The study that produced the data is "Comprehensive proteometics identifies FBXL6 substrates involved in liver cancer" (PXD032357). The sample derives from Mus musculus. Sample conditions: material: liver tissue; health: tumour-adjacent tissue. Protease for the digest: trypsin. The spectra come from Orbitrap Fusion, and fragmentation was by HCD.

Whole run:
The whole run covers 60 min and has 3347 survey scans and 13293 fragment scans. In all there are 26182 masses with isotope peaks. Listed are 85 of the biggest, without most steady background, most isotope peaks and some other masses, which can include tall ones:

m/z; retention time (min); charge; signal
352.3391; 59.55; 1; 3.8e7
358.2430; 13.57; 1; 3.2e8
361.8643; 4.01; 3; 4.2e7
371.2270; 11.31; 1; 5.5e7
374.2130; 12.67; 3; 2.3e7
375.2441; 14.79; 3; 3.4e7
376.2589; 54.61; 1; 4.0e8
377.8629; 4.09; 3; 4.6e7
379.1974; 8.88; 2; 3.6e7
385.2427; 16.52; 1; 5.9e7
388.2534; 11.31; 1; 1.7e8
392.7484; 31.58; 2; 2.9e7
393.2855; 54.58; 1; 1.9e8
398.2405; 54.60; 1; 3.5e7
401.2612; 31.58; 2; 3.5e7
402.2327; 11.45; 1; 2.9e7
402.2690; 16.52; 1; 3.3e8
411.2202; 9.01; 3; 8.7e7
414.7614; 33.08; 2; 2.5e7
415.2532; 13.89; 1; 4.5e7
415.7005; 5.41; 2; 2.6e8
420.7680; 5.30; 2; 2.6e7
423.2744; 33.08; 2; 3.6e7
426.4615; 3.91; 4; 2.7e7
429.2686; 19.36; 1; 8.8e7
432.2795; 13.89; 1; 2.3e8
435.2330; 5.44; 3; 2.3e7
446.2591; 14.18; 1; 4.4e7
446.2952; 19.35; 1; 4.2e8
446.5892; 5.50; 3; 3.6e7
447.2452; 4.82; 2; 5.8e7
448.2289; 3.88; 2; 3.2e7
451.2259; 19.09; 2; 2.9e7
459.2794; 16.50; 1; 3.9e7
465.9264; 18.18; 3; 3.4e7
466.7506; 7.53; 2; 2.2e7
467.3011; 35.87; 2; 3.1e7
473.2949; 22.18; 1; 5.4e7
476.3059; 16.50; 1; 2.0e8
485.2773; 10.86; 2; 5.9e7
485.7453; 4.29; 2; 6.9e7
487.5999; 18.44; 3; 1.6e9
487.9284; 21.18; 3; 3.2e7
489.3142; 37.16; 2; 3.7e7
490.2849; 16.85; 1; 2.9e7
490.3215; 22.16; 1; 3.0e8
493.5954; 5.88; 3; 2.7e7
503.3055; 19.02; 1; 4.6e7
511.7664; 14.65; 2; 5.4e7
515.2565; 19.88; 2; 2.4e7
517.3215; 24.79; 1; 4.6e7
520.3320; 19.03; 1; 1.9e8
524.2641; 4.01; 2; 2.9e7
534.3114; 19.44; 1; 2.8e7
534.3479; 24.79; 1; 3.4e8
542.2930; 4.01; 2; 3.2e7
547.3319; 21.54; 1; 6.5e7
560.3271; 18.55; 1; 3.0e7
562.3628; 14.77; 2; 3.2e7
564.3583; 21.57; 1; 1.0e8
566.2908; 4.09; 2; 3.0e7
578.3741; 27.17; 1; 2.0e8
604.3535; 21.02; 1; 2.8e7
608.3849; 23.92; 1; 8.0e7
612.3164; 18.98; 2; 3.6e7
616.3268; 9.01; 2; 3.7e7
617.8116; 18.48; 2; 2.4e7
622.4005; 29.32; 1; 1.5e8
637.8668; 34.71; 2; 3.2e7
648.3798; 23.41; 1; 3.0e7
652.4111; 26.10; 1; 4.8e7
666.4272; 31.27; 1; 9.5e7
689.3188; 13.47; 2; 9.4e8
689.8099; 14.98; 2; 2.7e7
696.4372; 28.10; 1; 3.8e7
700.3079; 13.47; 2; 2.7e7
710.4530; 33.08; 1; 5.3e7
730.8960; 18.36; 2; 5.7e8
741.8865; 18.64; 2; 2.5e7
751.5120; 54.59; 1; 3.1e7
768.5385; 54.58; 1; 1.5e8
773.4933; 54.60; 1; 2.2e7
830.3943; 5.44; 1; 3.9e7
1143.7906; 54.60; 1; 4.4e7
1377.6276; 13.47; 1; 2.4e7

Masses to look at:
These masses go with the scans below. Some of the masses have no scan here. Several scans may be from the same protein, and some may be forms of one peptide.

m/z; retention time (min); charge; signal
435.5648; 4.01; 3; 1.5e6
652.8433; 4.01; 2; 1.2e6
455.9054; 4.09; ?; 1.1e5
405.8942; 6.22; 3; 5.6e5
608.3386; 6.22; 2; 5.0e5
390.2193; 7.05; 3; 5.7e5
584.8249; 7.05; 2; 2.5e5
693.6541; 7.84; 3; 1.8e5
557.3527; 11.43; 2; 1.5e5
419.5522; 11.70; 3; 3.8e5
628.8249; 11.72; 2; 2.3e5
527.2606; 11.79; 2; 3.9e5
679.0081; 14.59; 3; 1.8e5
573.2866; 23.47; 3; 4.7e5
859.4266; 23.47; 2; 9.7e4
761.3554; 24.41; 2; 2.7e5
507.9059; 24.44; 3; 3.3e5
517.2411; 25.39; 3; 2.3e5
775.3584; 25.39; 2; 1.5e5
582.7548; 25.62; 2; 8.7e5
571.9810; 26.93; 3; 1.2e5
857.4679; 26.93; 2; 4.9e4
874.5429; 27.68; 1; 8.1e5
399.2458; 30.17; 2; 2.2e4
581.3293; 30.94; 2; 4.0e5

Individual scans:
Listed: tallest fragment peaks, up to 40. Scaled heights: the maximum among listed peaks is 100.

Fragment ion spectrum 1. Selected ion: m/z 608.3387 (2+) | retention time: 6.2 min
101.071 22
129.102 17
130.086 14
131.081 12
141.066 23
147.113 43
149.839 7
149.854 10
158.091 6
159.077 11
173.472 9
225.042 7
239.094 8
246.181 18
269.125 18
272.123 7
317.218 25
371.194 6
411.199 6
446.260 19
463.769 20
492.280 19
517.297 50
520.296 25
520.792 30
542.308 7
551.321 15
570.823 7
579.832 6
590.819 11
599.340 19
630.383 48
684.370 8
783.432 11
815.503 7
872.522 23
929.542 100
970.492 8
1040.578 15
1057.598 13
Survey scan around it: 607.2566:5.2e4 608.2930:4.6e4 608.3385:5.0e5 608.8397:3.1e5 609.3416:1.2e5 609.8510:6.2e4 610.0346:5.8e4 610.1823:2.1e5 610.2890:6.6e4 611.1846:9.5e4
Annotation:
ion	m/z
y1 +K	147.113
y2 +V	246.181
y3 +A	317.218
y4 +E	446.260
y5 +A	517.297
y6 +I	630.383
y7 +K(+114.04)	872.522
y8 +G	929.542
y9 +Q	1057.598
y10 2+ +T	579.832
b2 +GT	159.077
b9	970.492
y1-H2O	129.102
y1-NH3	130.086
y9-NH3	1040.578
y9-H2O 2+	520.296
y9-NH3 2+	520.792
y10-H2O 2+	570.823
b2-H2O	141.066
b3-H2O	269.125
a2	131.081
precursor-H2O 2+	599.340
internal AEA	272.123
internal AEAV	371.194
imm Q	101.071
Call: GTQGK(+114.04)IAEAVK - 0.99

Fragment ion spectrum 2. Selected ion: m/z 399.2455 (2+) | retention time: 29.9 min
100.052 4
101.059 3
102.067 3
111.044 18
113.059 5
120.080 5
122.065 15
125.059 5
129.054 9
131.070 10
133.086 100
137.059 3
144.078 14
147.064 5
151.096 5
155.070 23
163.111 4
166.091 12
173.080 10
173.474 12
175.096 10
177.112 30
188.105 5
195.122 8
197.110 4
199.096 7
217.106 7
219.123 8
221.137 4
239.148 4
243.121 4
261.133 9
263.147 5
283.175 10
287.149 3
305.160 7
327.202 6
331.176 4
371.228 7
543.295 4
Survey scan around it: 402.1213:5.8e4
Annotation: none made
Call: no peptide assigned

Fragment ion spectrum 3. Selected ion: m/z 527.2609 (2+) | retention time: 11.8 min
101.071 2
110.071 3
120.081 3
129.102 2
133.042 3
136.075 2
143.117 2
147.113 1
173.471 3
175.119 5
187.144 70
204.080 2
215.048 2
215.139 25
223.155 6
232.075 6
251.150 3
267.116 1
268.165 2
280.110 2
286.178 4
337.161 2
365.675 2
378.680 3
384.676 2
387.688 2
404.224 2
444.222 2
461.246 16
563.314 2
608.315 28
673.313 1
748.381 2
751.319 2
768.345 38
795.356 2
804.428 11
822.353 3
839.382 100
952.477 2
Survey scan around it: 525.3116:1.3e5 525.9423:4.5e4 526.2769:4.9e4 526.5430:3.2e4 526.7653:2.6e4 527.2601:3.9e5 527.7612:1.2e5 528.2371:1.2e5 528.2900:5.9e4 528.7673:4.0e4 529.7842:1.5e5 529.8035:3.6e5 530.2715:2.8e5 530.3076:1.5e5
Annotation:
ion	m/z
y1 +R	175.119
y3 +TQ	404.224
y4 +G	461.246
y5 +F	608.315
y6 +C(+57.02)	768.345
y6 2+	384.676
y7 +A	839.382
b2 +TL	215.139
b3 +A	286.178
y4-NH3	444.222
y6-NH3	751.319
y7-NH3	822.353
b3-H2O	268.165
a2	187.144
internal AC(+57.02)-CO	204.080
internal AC(+57.02)	232.075
imm Q	101.071
imm F	120.081
imm C(cam)	133.042
Call: TLAC(+57.02)FGTQR - 0.99

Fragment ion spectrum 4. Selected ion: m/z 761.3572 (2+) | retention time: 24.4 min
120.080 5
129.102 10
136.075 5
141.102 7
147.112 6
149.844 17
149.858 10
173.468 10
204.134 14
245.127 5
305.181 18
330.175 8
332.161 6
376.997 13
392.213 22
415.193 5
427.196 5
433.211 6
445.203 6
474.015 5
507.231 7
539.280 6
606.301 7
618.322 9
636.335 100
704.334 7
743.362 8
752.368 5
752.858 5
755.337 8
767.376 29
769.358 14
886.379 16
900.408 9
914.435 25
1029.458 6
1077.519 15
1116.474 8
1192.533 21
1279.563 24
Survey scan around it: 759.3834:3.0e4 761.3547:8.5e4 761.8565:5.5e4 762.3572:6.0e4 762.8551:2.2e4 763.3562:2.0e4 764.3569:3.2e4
Annotation:
ion	m/z
y1 +K	147.112
y2 +G	204.134
y3 +T	305.181
y4 +S	392.213
y5 +F	539.280
y6 +P	636.335
y7 +M	767.376
y8 +F	914.435
y9 +Y	1077.519
y10 +D	1192.533
y11 +S	1279.563
b2 +K(+114.04)S	330.175
b3 +D	445.203
b5 +YF	755.337
b6 +M	886.379
y1-H2O	129.102
y6-H2O	618.322
b3-H2O	427.196
internal PF	245.127
internal PFS	332.161
internal PFST	433.211
imm F	120.080
imm Y	136.075
Call: K(+114.04)SDYFMPFSTGK - 0.99

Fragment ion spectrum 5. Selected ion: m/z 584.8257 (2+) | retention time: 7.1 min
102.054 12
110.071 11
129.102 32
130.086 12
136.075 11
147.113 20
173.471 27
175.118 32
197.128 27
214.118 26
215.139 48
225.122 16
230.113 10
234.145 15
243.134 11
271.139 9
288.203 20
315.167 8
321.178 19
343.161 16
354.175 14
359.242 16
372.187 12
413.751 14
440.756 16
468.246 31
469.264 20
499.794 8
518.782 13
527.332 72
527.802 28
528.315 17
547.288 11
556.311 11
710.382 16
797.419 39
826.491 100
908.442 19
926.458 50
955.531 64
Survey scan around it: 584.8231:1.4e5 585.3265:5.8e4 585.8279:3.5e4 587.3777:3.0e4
Annotation:
ion	m/z
y1 +R	175.118
y2 +L	288.203
y3 +A	359.242
y5 +PA	527.332
y7 +K(+114.04)G	826.491
y7 2+	413.751
y8 +E	955.531
y9 2+ +V	527.802
y10 2+ +G	556.311
b3 +GGV	214.118
b4 +E	343.161
y8-H2O 2+	469.264
a4	315.167
internal EK(+114.04)-H2O	354.175
internal EK(+114.04)	372.187
imm E	102.054
Call: GGVEK(+114.04)GPAALR - 0.99

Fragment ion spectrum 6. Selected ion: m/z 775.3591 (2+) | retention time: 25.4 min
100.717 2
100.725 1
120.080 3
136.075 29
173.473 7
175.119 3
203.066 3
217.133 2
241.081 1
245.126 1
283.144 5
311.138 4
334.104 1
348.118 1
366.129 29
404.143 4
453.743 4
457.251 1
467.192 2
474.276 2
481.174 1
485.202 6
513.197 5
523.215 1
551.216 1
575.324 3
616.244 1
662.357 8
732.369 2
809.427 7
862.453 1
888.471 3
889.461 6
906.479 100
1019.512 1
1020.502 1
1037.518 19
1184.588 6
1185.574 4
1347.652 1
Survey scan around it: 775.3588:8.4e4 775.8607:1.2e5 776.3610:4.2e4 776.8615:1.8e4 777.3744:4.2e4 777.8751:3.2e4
Annotation:
ion	m/z
y1 +R	175.119
y3 +GK(+114.04)	474.276
y4 +T	575.324
y5 +S	662.357
y6 +F	809.427
y7 +P	906.479
y7 2+	453.743
y8 +M	1037.518
y9 +F	1184.588
y10 +Y	1347.652
b2 +SD	203.066
b3 +Y	366.129
b4 +F	513.197
y3-NH3	457.251
y7-H2O	888.471
y8-H2O	1019.512
y8-NH3	1020.502
b3-H2O	348.118
a4	485.202
internal PF-CO	217.133
internal PF	245.126
internal YF-CO	283.144
internal YF	311.138
internal PFSTGK(+114.04)	732.369
imm F	120.080
imm Y	136.075
Call: SDYFMPFSTGK(+114.04)R - 0.99

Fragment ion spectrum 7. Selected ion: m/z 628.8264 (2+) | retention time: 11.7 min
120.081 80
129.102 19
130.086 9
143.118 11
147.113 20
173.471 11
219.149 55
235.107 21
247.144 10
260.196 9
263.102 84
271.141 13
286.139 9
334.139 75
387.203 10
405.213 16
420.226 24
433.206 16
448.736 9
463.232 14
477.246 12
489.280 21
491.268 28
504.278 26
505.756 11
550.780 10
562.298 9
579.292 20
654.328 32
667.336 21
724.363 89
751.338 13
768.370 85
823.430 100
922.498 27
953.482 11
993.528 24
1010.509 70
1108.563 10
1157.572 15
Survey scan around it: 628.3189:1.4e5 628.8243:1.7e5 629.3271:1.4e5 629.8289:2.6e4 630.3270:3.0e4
Annotation:
ion	m/z
y1 +K	147.113
y2 +I	260.196
y3 +C(+57.02)	420.226
y4 +A	491.268
y5 +Y	654.328
y6 +N	768.370
y7 +K(+114.04)	1010.509
y7 2+	505.756
y8 +F	1157.572
y8 2+	579.292
b2 +VF	247.144
b3 +K(+114.04)	489.280
y1-H2O	129.102
y1-NH3	130.086
y6-NH3	751.338
a2	219.149
internal YA	235.107
imm F	120.081
Call: VFK(+114.04)NYAC(+57.02)IK - 0.99

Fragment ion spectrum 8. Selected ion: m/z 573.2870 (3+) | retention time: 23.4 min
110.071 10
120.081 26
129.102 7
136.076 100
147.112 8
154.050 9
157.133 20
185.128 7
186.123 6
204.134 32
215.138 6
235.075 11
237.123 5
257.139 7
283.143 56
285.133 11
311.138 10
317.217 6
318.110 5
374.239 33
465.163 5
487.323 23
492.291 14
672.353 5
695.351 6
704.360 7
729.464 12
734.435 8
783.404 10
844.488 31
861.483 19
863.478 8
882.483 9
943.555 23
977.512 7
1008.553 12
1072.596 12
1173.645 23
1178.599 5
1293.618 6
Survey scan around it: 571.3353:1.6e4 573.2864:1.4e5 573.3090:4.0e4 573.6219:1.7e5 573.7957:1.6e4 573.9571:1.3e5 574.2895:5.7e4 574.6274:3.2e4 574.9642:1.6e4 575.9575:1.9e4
Annotation:
ion	m/z
y1 +K	147.112
y2 +G	204.134
y3 +I	317.217
y4 +G	374.239
y5 +L	487.323
y6 +K(+114.04)	729.464
y7 +D	844.488
y8 +V	943.555
y9 +E	1072.596
y10 +T	1173.645
y12 2+ +SM(+15.99)	704.360
b2 +YF	311.138
y1-H2O	129.102
y2-H2O	186.123
y12-H2O 2+	695.351
a2	283.143
internal SM(+15.99)	235.075
internal SM(+15.99)TE	465.163
imm F	120.081
imm Y	136.076
Call: YFSM(+15.99)TEVDK(+114.04)LGIGK - 0.99

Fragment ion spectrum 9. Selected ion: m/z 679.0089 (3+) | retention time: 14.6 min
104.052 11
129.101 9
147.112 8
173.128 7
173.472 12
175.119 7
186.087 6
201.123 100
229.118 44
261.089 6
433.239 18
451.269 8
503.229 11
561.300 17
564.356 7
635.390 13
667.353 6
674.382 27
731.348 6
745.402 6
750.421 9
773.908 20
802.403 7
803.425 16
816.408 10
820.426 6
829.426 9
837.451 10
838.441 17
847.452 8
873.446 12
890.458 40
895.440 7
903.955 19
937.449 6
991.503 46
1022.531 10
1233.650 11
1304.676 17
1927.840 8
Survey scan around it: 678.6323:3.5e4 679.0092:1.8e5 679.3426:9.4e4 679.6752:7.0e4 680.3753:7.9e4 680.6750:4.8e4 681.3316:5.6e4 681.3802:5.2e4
Annotation:
ion	m/z
y1 +K	147.112
y4 +SQA	433.239
y5 +Q	561.300
y6 +I	674.382
y7 +E	803.425
y8 +S	890.458
y9 +T	991.503
y10 +K(+114.04)	1233.650
y11 +A	1304.676
y12 2+ +K(+114.04)	773.908
y13 2+ +E	838.441
y14 2+ +M	903.955
b2 +DL	229.118
b5 +MEK(+114.04)	731.348
y1-H2O	129.101
y13-H2O 2+	829.426
y14-NH3 2+	895.440
a2	201.123
internal ME	261.089
internal MEK(+114.04)	503.229
imm M	104.052
Call: DLMEK(+114.04)AK(+114.04)TSEIQSQAK - 0.85

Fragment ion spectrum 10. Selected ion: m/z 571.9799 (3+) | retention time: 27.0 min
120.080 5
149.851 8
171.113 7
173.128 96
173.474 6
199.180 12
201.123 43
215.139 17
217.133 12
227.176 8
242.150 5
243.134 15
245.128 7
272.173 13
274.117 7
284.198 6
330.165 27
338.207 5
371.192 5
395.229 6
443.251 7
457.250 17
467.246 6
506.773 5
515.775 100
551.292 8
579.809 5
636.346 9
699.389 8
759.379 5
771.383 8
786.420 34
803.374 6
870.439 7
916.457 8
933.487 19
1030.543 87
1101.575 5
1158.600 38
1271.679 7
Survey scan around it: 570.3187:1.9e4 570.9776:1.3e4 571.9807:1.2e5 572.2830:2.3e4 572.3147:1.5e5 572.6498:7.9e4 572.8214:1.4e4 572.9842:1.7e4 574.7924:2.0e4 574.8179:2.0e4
Annotation:
ion	m/z
y2 +PR	272.173
y4 +GQ	457.250
y5 +K(+114.04)	699.389
y6 +S	786.420
y7 +F	933.487
y7 2+	467.246
y8 +P	1030.543
y8 2+	515.775
y9 +A	1101.575
y9 2+	551.292
y10 +G	1158.600
y10 2+	579.809
y11 +I	1271.679
y11 2+	636.346
b2 +SL	201.123
b3 +E	330.165
b4 +I	443.251
y7-NH3	916.457
y8-H2O 2+	506.773
a2	173.128
internal IG	171.113
internal II-CO	199.180
internal LE-CO	215.139
internal PF-CO	217.133
internal II	227.176
internal IGA	242.150
internal LE	243.134
internal PF	245.128
internal IIG	284.198
internal PFSK(+114.04)GQ	759.379
imm F	120.080
Call: SLEIIGAPFSK(+114.04)GQPR - 0.99

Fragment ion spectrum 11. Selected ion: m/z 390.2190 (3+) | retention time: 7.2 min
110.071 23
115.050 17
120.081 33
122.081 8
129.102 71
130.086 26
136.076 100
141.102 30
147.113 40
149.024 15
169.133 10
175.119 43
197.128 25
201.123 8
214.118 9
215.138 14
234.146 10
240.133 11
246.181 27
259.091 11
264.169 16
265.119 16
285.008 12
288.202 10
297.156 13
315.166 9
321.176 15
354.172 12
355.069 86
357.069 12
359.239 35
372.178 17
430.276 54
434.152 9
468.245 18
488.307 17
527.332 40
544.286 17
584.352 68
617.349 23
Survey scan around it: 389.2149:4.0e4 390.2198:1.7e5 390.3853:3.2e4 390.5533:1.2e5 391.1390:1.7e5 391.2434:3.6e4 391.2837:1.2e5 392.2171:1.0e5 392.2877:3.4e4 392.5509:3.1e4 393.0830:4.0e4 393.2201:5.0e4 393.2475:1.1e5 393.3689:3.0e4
The same neutral mass as scan 5, at another charge and at about the same time. Recurring here: scan 5's b3, y1, y2, y3 and y5.
Annotation:
ion	m/z
y1 +R	175.119
y2 +L	288.202
y3 +A	359.239
y4 +A	430.276
y5 +P	527.332
y5 2+	264.169
y6 +G	584.352
b2 +GG	115.050
b3 +V	214.118
internal PAA	240.133
internal GPAA	297.156
Call: GGVEK(+114.04)GPAALR - 0.99

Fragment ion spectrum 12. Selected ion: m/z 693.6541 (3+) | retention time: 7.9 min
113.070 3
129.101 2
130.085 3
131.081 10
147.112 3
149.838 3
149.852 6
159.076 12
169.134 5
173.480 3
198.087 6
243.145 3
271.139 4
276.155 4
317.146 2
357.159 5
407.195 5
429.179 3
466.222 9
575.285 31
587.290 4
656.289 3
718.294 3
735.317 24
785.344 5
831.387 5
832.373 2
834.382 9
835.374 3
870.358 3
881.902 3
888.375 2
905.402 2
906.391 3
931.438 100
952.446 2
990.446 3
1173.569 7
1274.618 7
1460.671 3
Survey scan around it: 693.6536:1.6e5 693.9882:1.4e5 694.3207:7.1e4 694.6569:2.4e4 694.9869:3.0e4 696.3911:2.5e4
Annotation:
ion	m/z
y1 +K	147.112
y2 +E	276.155
y3 +M	407.195
y5 +PA	575.285
y6 +C(+57.02)	735.317
y7 +V	834.382
y8 +P	931.438
y8 2+	466.222
y9 +K(+114.04)	1173.569
y9 2+	587.290
y10 +T	1274.618
y12 +GE	1460.671
y14 2+ +SN	831.387
y15 2+ +T	881.902
b2 +AS	159.076
b4 +GT	317.146
b10	906.391
y1-H2O	129.101
y1-NH3	130.085
y6-NH3	718.294
b3-H2O	198.087
b10-H2O	888.375
a2	131.081
internal PVC(+57.02)	357.159
internal PAME	429.179
internal PVC(+57.02)PAM	656.289
Call: ASGTTSNGETK(+114.04)PVC(+57.02)PAMEK - 0.99

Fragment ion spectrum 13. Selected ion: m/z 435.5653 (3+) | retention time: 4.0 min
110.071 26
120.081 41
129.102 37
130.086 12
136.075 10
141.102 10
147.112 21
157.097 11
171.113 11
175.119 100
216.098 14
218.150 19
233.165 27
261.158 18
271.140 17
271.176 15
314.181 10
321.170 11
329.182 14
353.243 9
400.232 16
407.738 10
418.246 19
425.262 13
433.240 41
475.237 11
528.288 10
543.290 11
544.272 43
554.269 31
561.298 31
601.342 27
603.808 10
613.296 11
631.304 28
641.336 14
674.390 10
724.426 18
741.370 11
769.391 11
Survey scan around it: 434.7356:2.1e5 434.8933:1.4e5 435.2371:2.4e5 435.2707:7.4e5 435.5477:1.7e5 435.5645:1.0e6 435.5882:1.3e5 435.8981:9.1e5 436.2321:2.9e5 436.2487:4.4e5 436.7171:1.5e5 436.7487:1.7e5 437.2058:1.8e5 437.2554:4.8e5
Compared with scan 9, the neutral mass is about 730.33 Da lighter. Recurring here: scan 9's y1, y4 and y5.
Annotation:
ion	m/z
y1 +K	147.112
y2 +A	218.150
y4 +SQ	433.240
y5 +Q	561.298
b2 +AK(+114.04)	314.181
b5 +TSE	631.304
b9 2+	544.272
y1-H2O	129.102
y1-NH3	130.086
y3-NH3	329.182
y5-H2O	543.290
b5-H2O	613.296
Call: AK(+114.04)TSEIQSQAK - 0.99

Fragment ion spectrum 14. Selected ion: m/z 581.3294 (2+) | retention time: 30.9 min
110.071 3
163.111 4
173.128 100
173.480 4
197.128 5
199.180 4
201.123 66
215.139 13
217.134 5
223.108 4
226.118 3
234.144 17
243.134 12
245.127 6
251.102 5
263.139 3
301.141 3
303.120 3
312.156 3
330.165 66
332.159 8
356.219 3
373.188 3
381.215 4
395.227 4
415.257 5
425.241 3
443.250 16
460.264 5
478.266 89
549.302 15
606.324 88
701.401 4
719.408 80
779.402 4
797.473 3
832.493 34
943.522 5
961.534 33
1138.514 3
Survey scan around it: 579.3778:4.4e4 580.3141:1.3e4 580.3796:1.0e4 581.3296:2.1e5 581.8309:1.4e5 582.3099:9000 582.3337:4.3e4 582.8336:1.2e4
Against scan 10, this peptide measures about 552.27 Da lighter. Shared peaks include that scan's b2, b3 and b4. Moved by the same mass: scan 10's y6 to 234.144 (y2 here), y7 to 381.215 (y3 here), y8 to 478.266 (y4 here), y9 to 549.302 (y5 here), y10 to 606.324 (y6 here).
Annotation:
ion	m/z
y2 +SK	234.144
y3 +F	381.215
y4 +P	478.266
y5 +A	549.302
y6 +G	606.324
y7 +I	719.408
y8 +I	832.493
y9 +E	961.534
b2 +SL	201.123
b3 +E	330.165
b4 +I	443.250
y7-H2O	701.401
y9-H2O	943.522
b3-H2O	312.156
b4-H2O	425.241
a2	173.128
a4	415.257
internal LE-CO	215.139
internal PF-CO	217.134
internal GAP	226.118
internal LE	243.134
internal PF	245.127
internal PFS	332.159
internal LEI	356.219
internal GAPF	373.188
Call: SLEIIGAPFSK - 0.99

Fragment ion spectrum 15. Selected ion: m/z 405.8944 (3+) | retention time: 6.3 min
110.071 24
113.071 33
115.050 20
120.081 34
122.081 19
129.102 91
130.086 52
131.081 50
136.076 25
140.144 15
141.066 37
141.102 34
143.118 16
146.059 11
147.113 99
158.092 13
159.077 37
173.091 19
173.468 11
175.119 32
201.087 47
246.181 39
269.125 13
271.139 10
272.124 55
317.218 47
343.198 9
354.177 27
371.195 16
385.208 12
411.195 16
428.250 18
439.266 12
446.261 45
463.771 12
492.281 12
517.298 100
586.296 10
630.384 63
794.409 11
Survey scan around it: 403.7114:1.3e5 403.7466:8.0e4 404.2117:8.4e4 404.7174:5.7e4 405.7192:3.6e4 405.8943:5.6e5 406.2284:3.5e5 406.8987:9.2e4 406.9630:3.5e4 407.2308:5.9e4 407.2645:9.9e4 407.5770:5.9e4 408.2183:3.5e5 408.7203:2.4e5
The same neutral mass as scan 1, at another charge and at about the same time. The peaks in common include that scan's b2, y1, y2, y3, y4, y5 and y6.
Annotation:
ion	m/z
y1 +K	147.113
y2 +V	246.181
y3 +A	317.218
y4 +E	446.261
y5 +A	517.298
y6 +I	630.384
b2 +GT	159.077
b5 +QGK(+114.04)	586.296
y1-H2O	129.102
y1-NH3	130.086
y4-H2O	428.250
b2-H2O	141.066
b3-H2O	269.125
a2	131.081
internal AE-CO	173.091
internal AE	201.087
internal AEA	272.124
internal AEAV	371.195
internal IAEA	385.208
Call: GTQGK(+114.04)IAEAVK - 0.99

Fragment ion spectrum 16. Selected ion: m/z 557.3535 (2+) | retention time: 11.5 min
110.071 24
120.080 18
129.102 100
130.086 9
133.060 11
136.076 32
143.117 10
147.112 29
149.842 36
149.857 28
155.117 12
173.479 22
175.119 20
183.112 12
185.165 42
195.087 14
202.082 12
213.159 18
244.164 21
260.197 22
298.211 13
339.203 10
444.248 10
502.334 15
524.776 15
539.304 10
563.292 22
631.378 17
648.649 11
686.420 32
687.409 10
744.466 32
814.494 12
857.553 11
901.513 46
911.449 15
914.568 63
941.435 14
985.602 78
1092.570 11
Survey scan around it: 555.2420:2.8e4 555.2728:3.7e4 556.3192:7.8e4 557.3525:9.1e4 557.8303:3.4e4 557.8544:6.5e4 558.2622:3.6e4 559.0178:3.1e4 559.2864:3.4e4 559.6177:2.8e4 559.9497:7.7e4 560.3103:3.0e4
Annotation:
ion	m/z
y1 +K	147.112
y2 +L	260.197
y3 +K(+114.04)	502.334
y4 +E	631.378
y5 +L	744.466
y6 +L	857.553
y7 +G	914.568
y8 +A	985.602
y1-H2O	129.102
y1-NH3	130.086
b2-NH3	183.112
Call: KAGLLEK(+114.04)LK - 0.99

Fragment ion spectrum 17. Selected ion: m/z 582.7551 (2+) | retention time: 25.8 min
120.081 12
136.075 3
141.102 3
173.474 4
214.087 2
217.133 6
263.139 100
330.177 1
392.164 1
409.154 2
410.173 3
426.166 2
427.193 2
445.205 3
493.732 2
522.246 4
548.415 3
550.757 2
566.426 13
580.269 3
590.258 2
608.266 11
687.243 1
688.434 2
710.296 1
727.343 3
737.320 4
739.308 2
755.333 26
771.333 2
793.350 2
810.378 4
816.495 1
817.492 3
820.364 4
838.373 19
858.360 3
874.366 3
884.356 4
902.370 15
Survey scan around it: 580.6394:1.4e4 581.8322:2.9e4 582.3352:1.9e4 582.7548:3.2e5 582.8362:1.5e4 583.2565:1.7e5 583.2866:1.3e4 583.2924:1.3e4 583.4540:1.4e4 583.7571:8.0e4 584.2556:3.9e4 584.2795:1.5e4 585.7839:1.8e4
Against scan 4, this peptide measures about 357.20 Da lighter. The peaks in common include that scan's b2, b3 and b5. Shifted by that mass: that scan's y7 to 410.173 (y3 here).
Annotation:
ion	m/z
y2 +PF	263.139
y3 +M(+15.99)	410.173
b2 +K(+114.04)S	330.177
b3 +D	445.205
b4 +Y	608.266
b5 +F	755.333
b6 +M(+15.99)	902.370
y3-H2O	392.164
y6-CH4SO	771.333
y7-CH4SO	858.360
b3-H2O	427.193
b4-H2O	590.258
b5-H2O	737.320
b6-CH4SO	838.373
b6-H2O	884.356
a4	580.269
a5	727.343
precursor-CH4SO 2+	550.757
internal DYF	426.166
imm F	120.081
imm Y	136.075
Call: K(+114.04)SDYFM(+15.99)PF - 0.99

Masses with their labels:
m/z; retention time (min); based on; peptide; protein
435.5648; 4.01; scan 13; AK(+114.04)TSEIQSQAK; Apoa2
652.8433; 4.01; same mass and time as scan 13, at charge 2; AK(+114.04)TSEIQSQAK; Apoa2
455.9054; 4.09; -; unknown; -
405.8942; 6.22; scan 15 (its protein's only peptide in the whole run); GTQGK(+114.04)IAEAVK; Serpina1a (rests on one peptide)
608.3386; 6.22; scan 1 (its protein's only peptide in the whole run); GTQGK(+114.04)IAEAVK; Serpina1a (rests on one peptide)
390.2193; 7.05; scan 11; GGVEK(+114.04)GPAALR; Arg1
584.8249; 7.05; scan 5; GGVEK(+114.04)GPAALR; Arg1
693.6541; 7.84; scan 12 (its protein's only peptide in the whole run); ASGTTSNGETK(+114.04)PVC(+57.02)PAMEK; Slc6a13 (rests on one peptide)
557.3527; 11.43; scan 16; KAGLLEK(+114.04)LK; Arg1
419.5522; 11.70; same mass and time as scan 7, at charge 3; VFK(+114.04)NYAC(+57.02)IK; Cyp2c50
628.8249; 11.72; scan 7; VFK(+114.04)NYAC(+57.02)IK; Cyp2c50
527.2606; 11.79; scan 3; TLAC(+57.02)FGTQR; Arg1
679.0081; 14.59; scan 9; DLMEK(+114.04)AK(+114.04)TSEIQSQAK; Apoa2
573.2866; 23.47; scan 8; YFSM(+15.99)TEVDK(+114.04)LGIGK; Arg1
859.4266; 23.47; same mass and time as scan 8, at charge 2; YFSM(+15.99)TEVDK(+114.04)LGIGK; Arg1
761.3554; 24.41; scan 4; K(+114.04)SDYFMPFSTGK; Cyp2c50 (or a close relative)
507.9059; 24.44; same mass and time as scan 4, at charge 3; K(+114.04)SDYFMPFSTGK; Cyp2c50 (or a close relative)
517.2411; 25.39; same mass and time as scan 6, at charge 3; SDYFMPFSTGK(+114.04)R; Cyp2c50 (or a close relative)
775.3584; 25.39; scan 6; SDYFMPFSTGK(+114.04)R; Cyp2c50 (or a close relative)
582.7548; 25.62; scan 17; K(+114.04)SDYFM(+15.99)PF; Cyp2c50 (or a close relative)
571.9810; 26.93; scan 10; SLEIIGAPFSK(+114.04)GQPR; Arg1
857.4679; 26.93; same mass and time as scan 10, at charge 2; SLEIIGAPFSK(+114.04)GQPR; Arg1
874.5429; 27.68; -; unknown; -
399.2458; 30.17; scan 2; unknown; -
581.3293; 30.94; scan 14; SLEIIGAPFSK; Arg1

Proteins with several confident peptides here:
- Scans 3, 5, 8, 10, 11, 14 and 16: 6 peptides of Arginase-1 (Arg1, Q61176). These scans cover residues 7-41, 197-210 and 300-308 of its 323 residues.
- Scans 4, 6, 7 and 17: 4 peptides of Cytochrome P450 2C50 (Cyp2c50, Q91X77). These scans cover residues 233-241 and 421-433 of its 490 residues. 3 of the peptides could also come from a close relative.
- Scans 9 and 13: 2 peptides of Apolipoprotein A-II (Apoa2, P09813). These scans cover residues 47-62 of its 102 residues.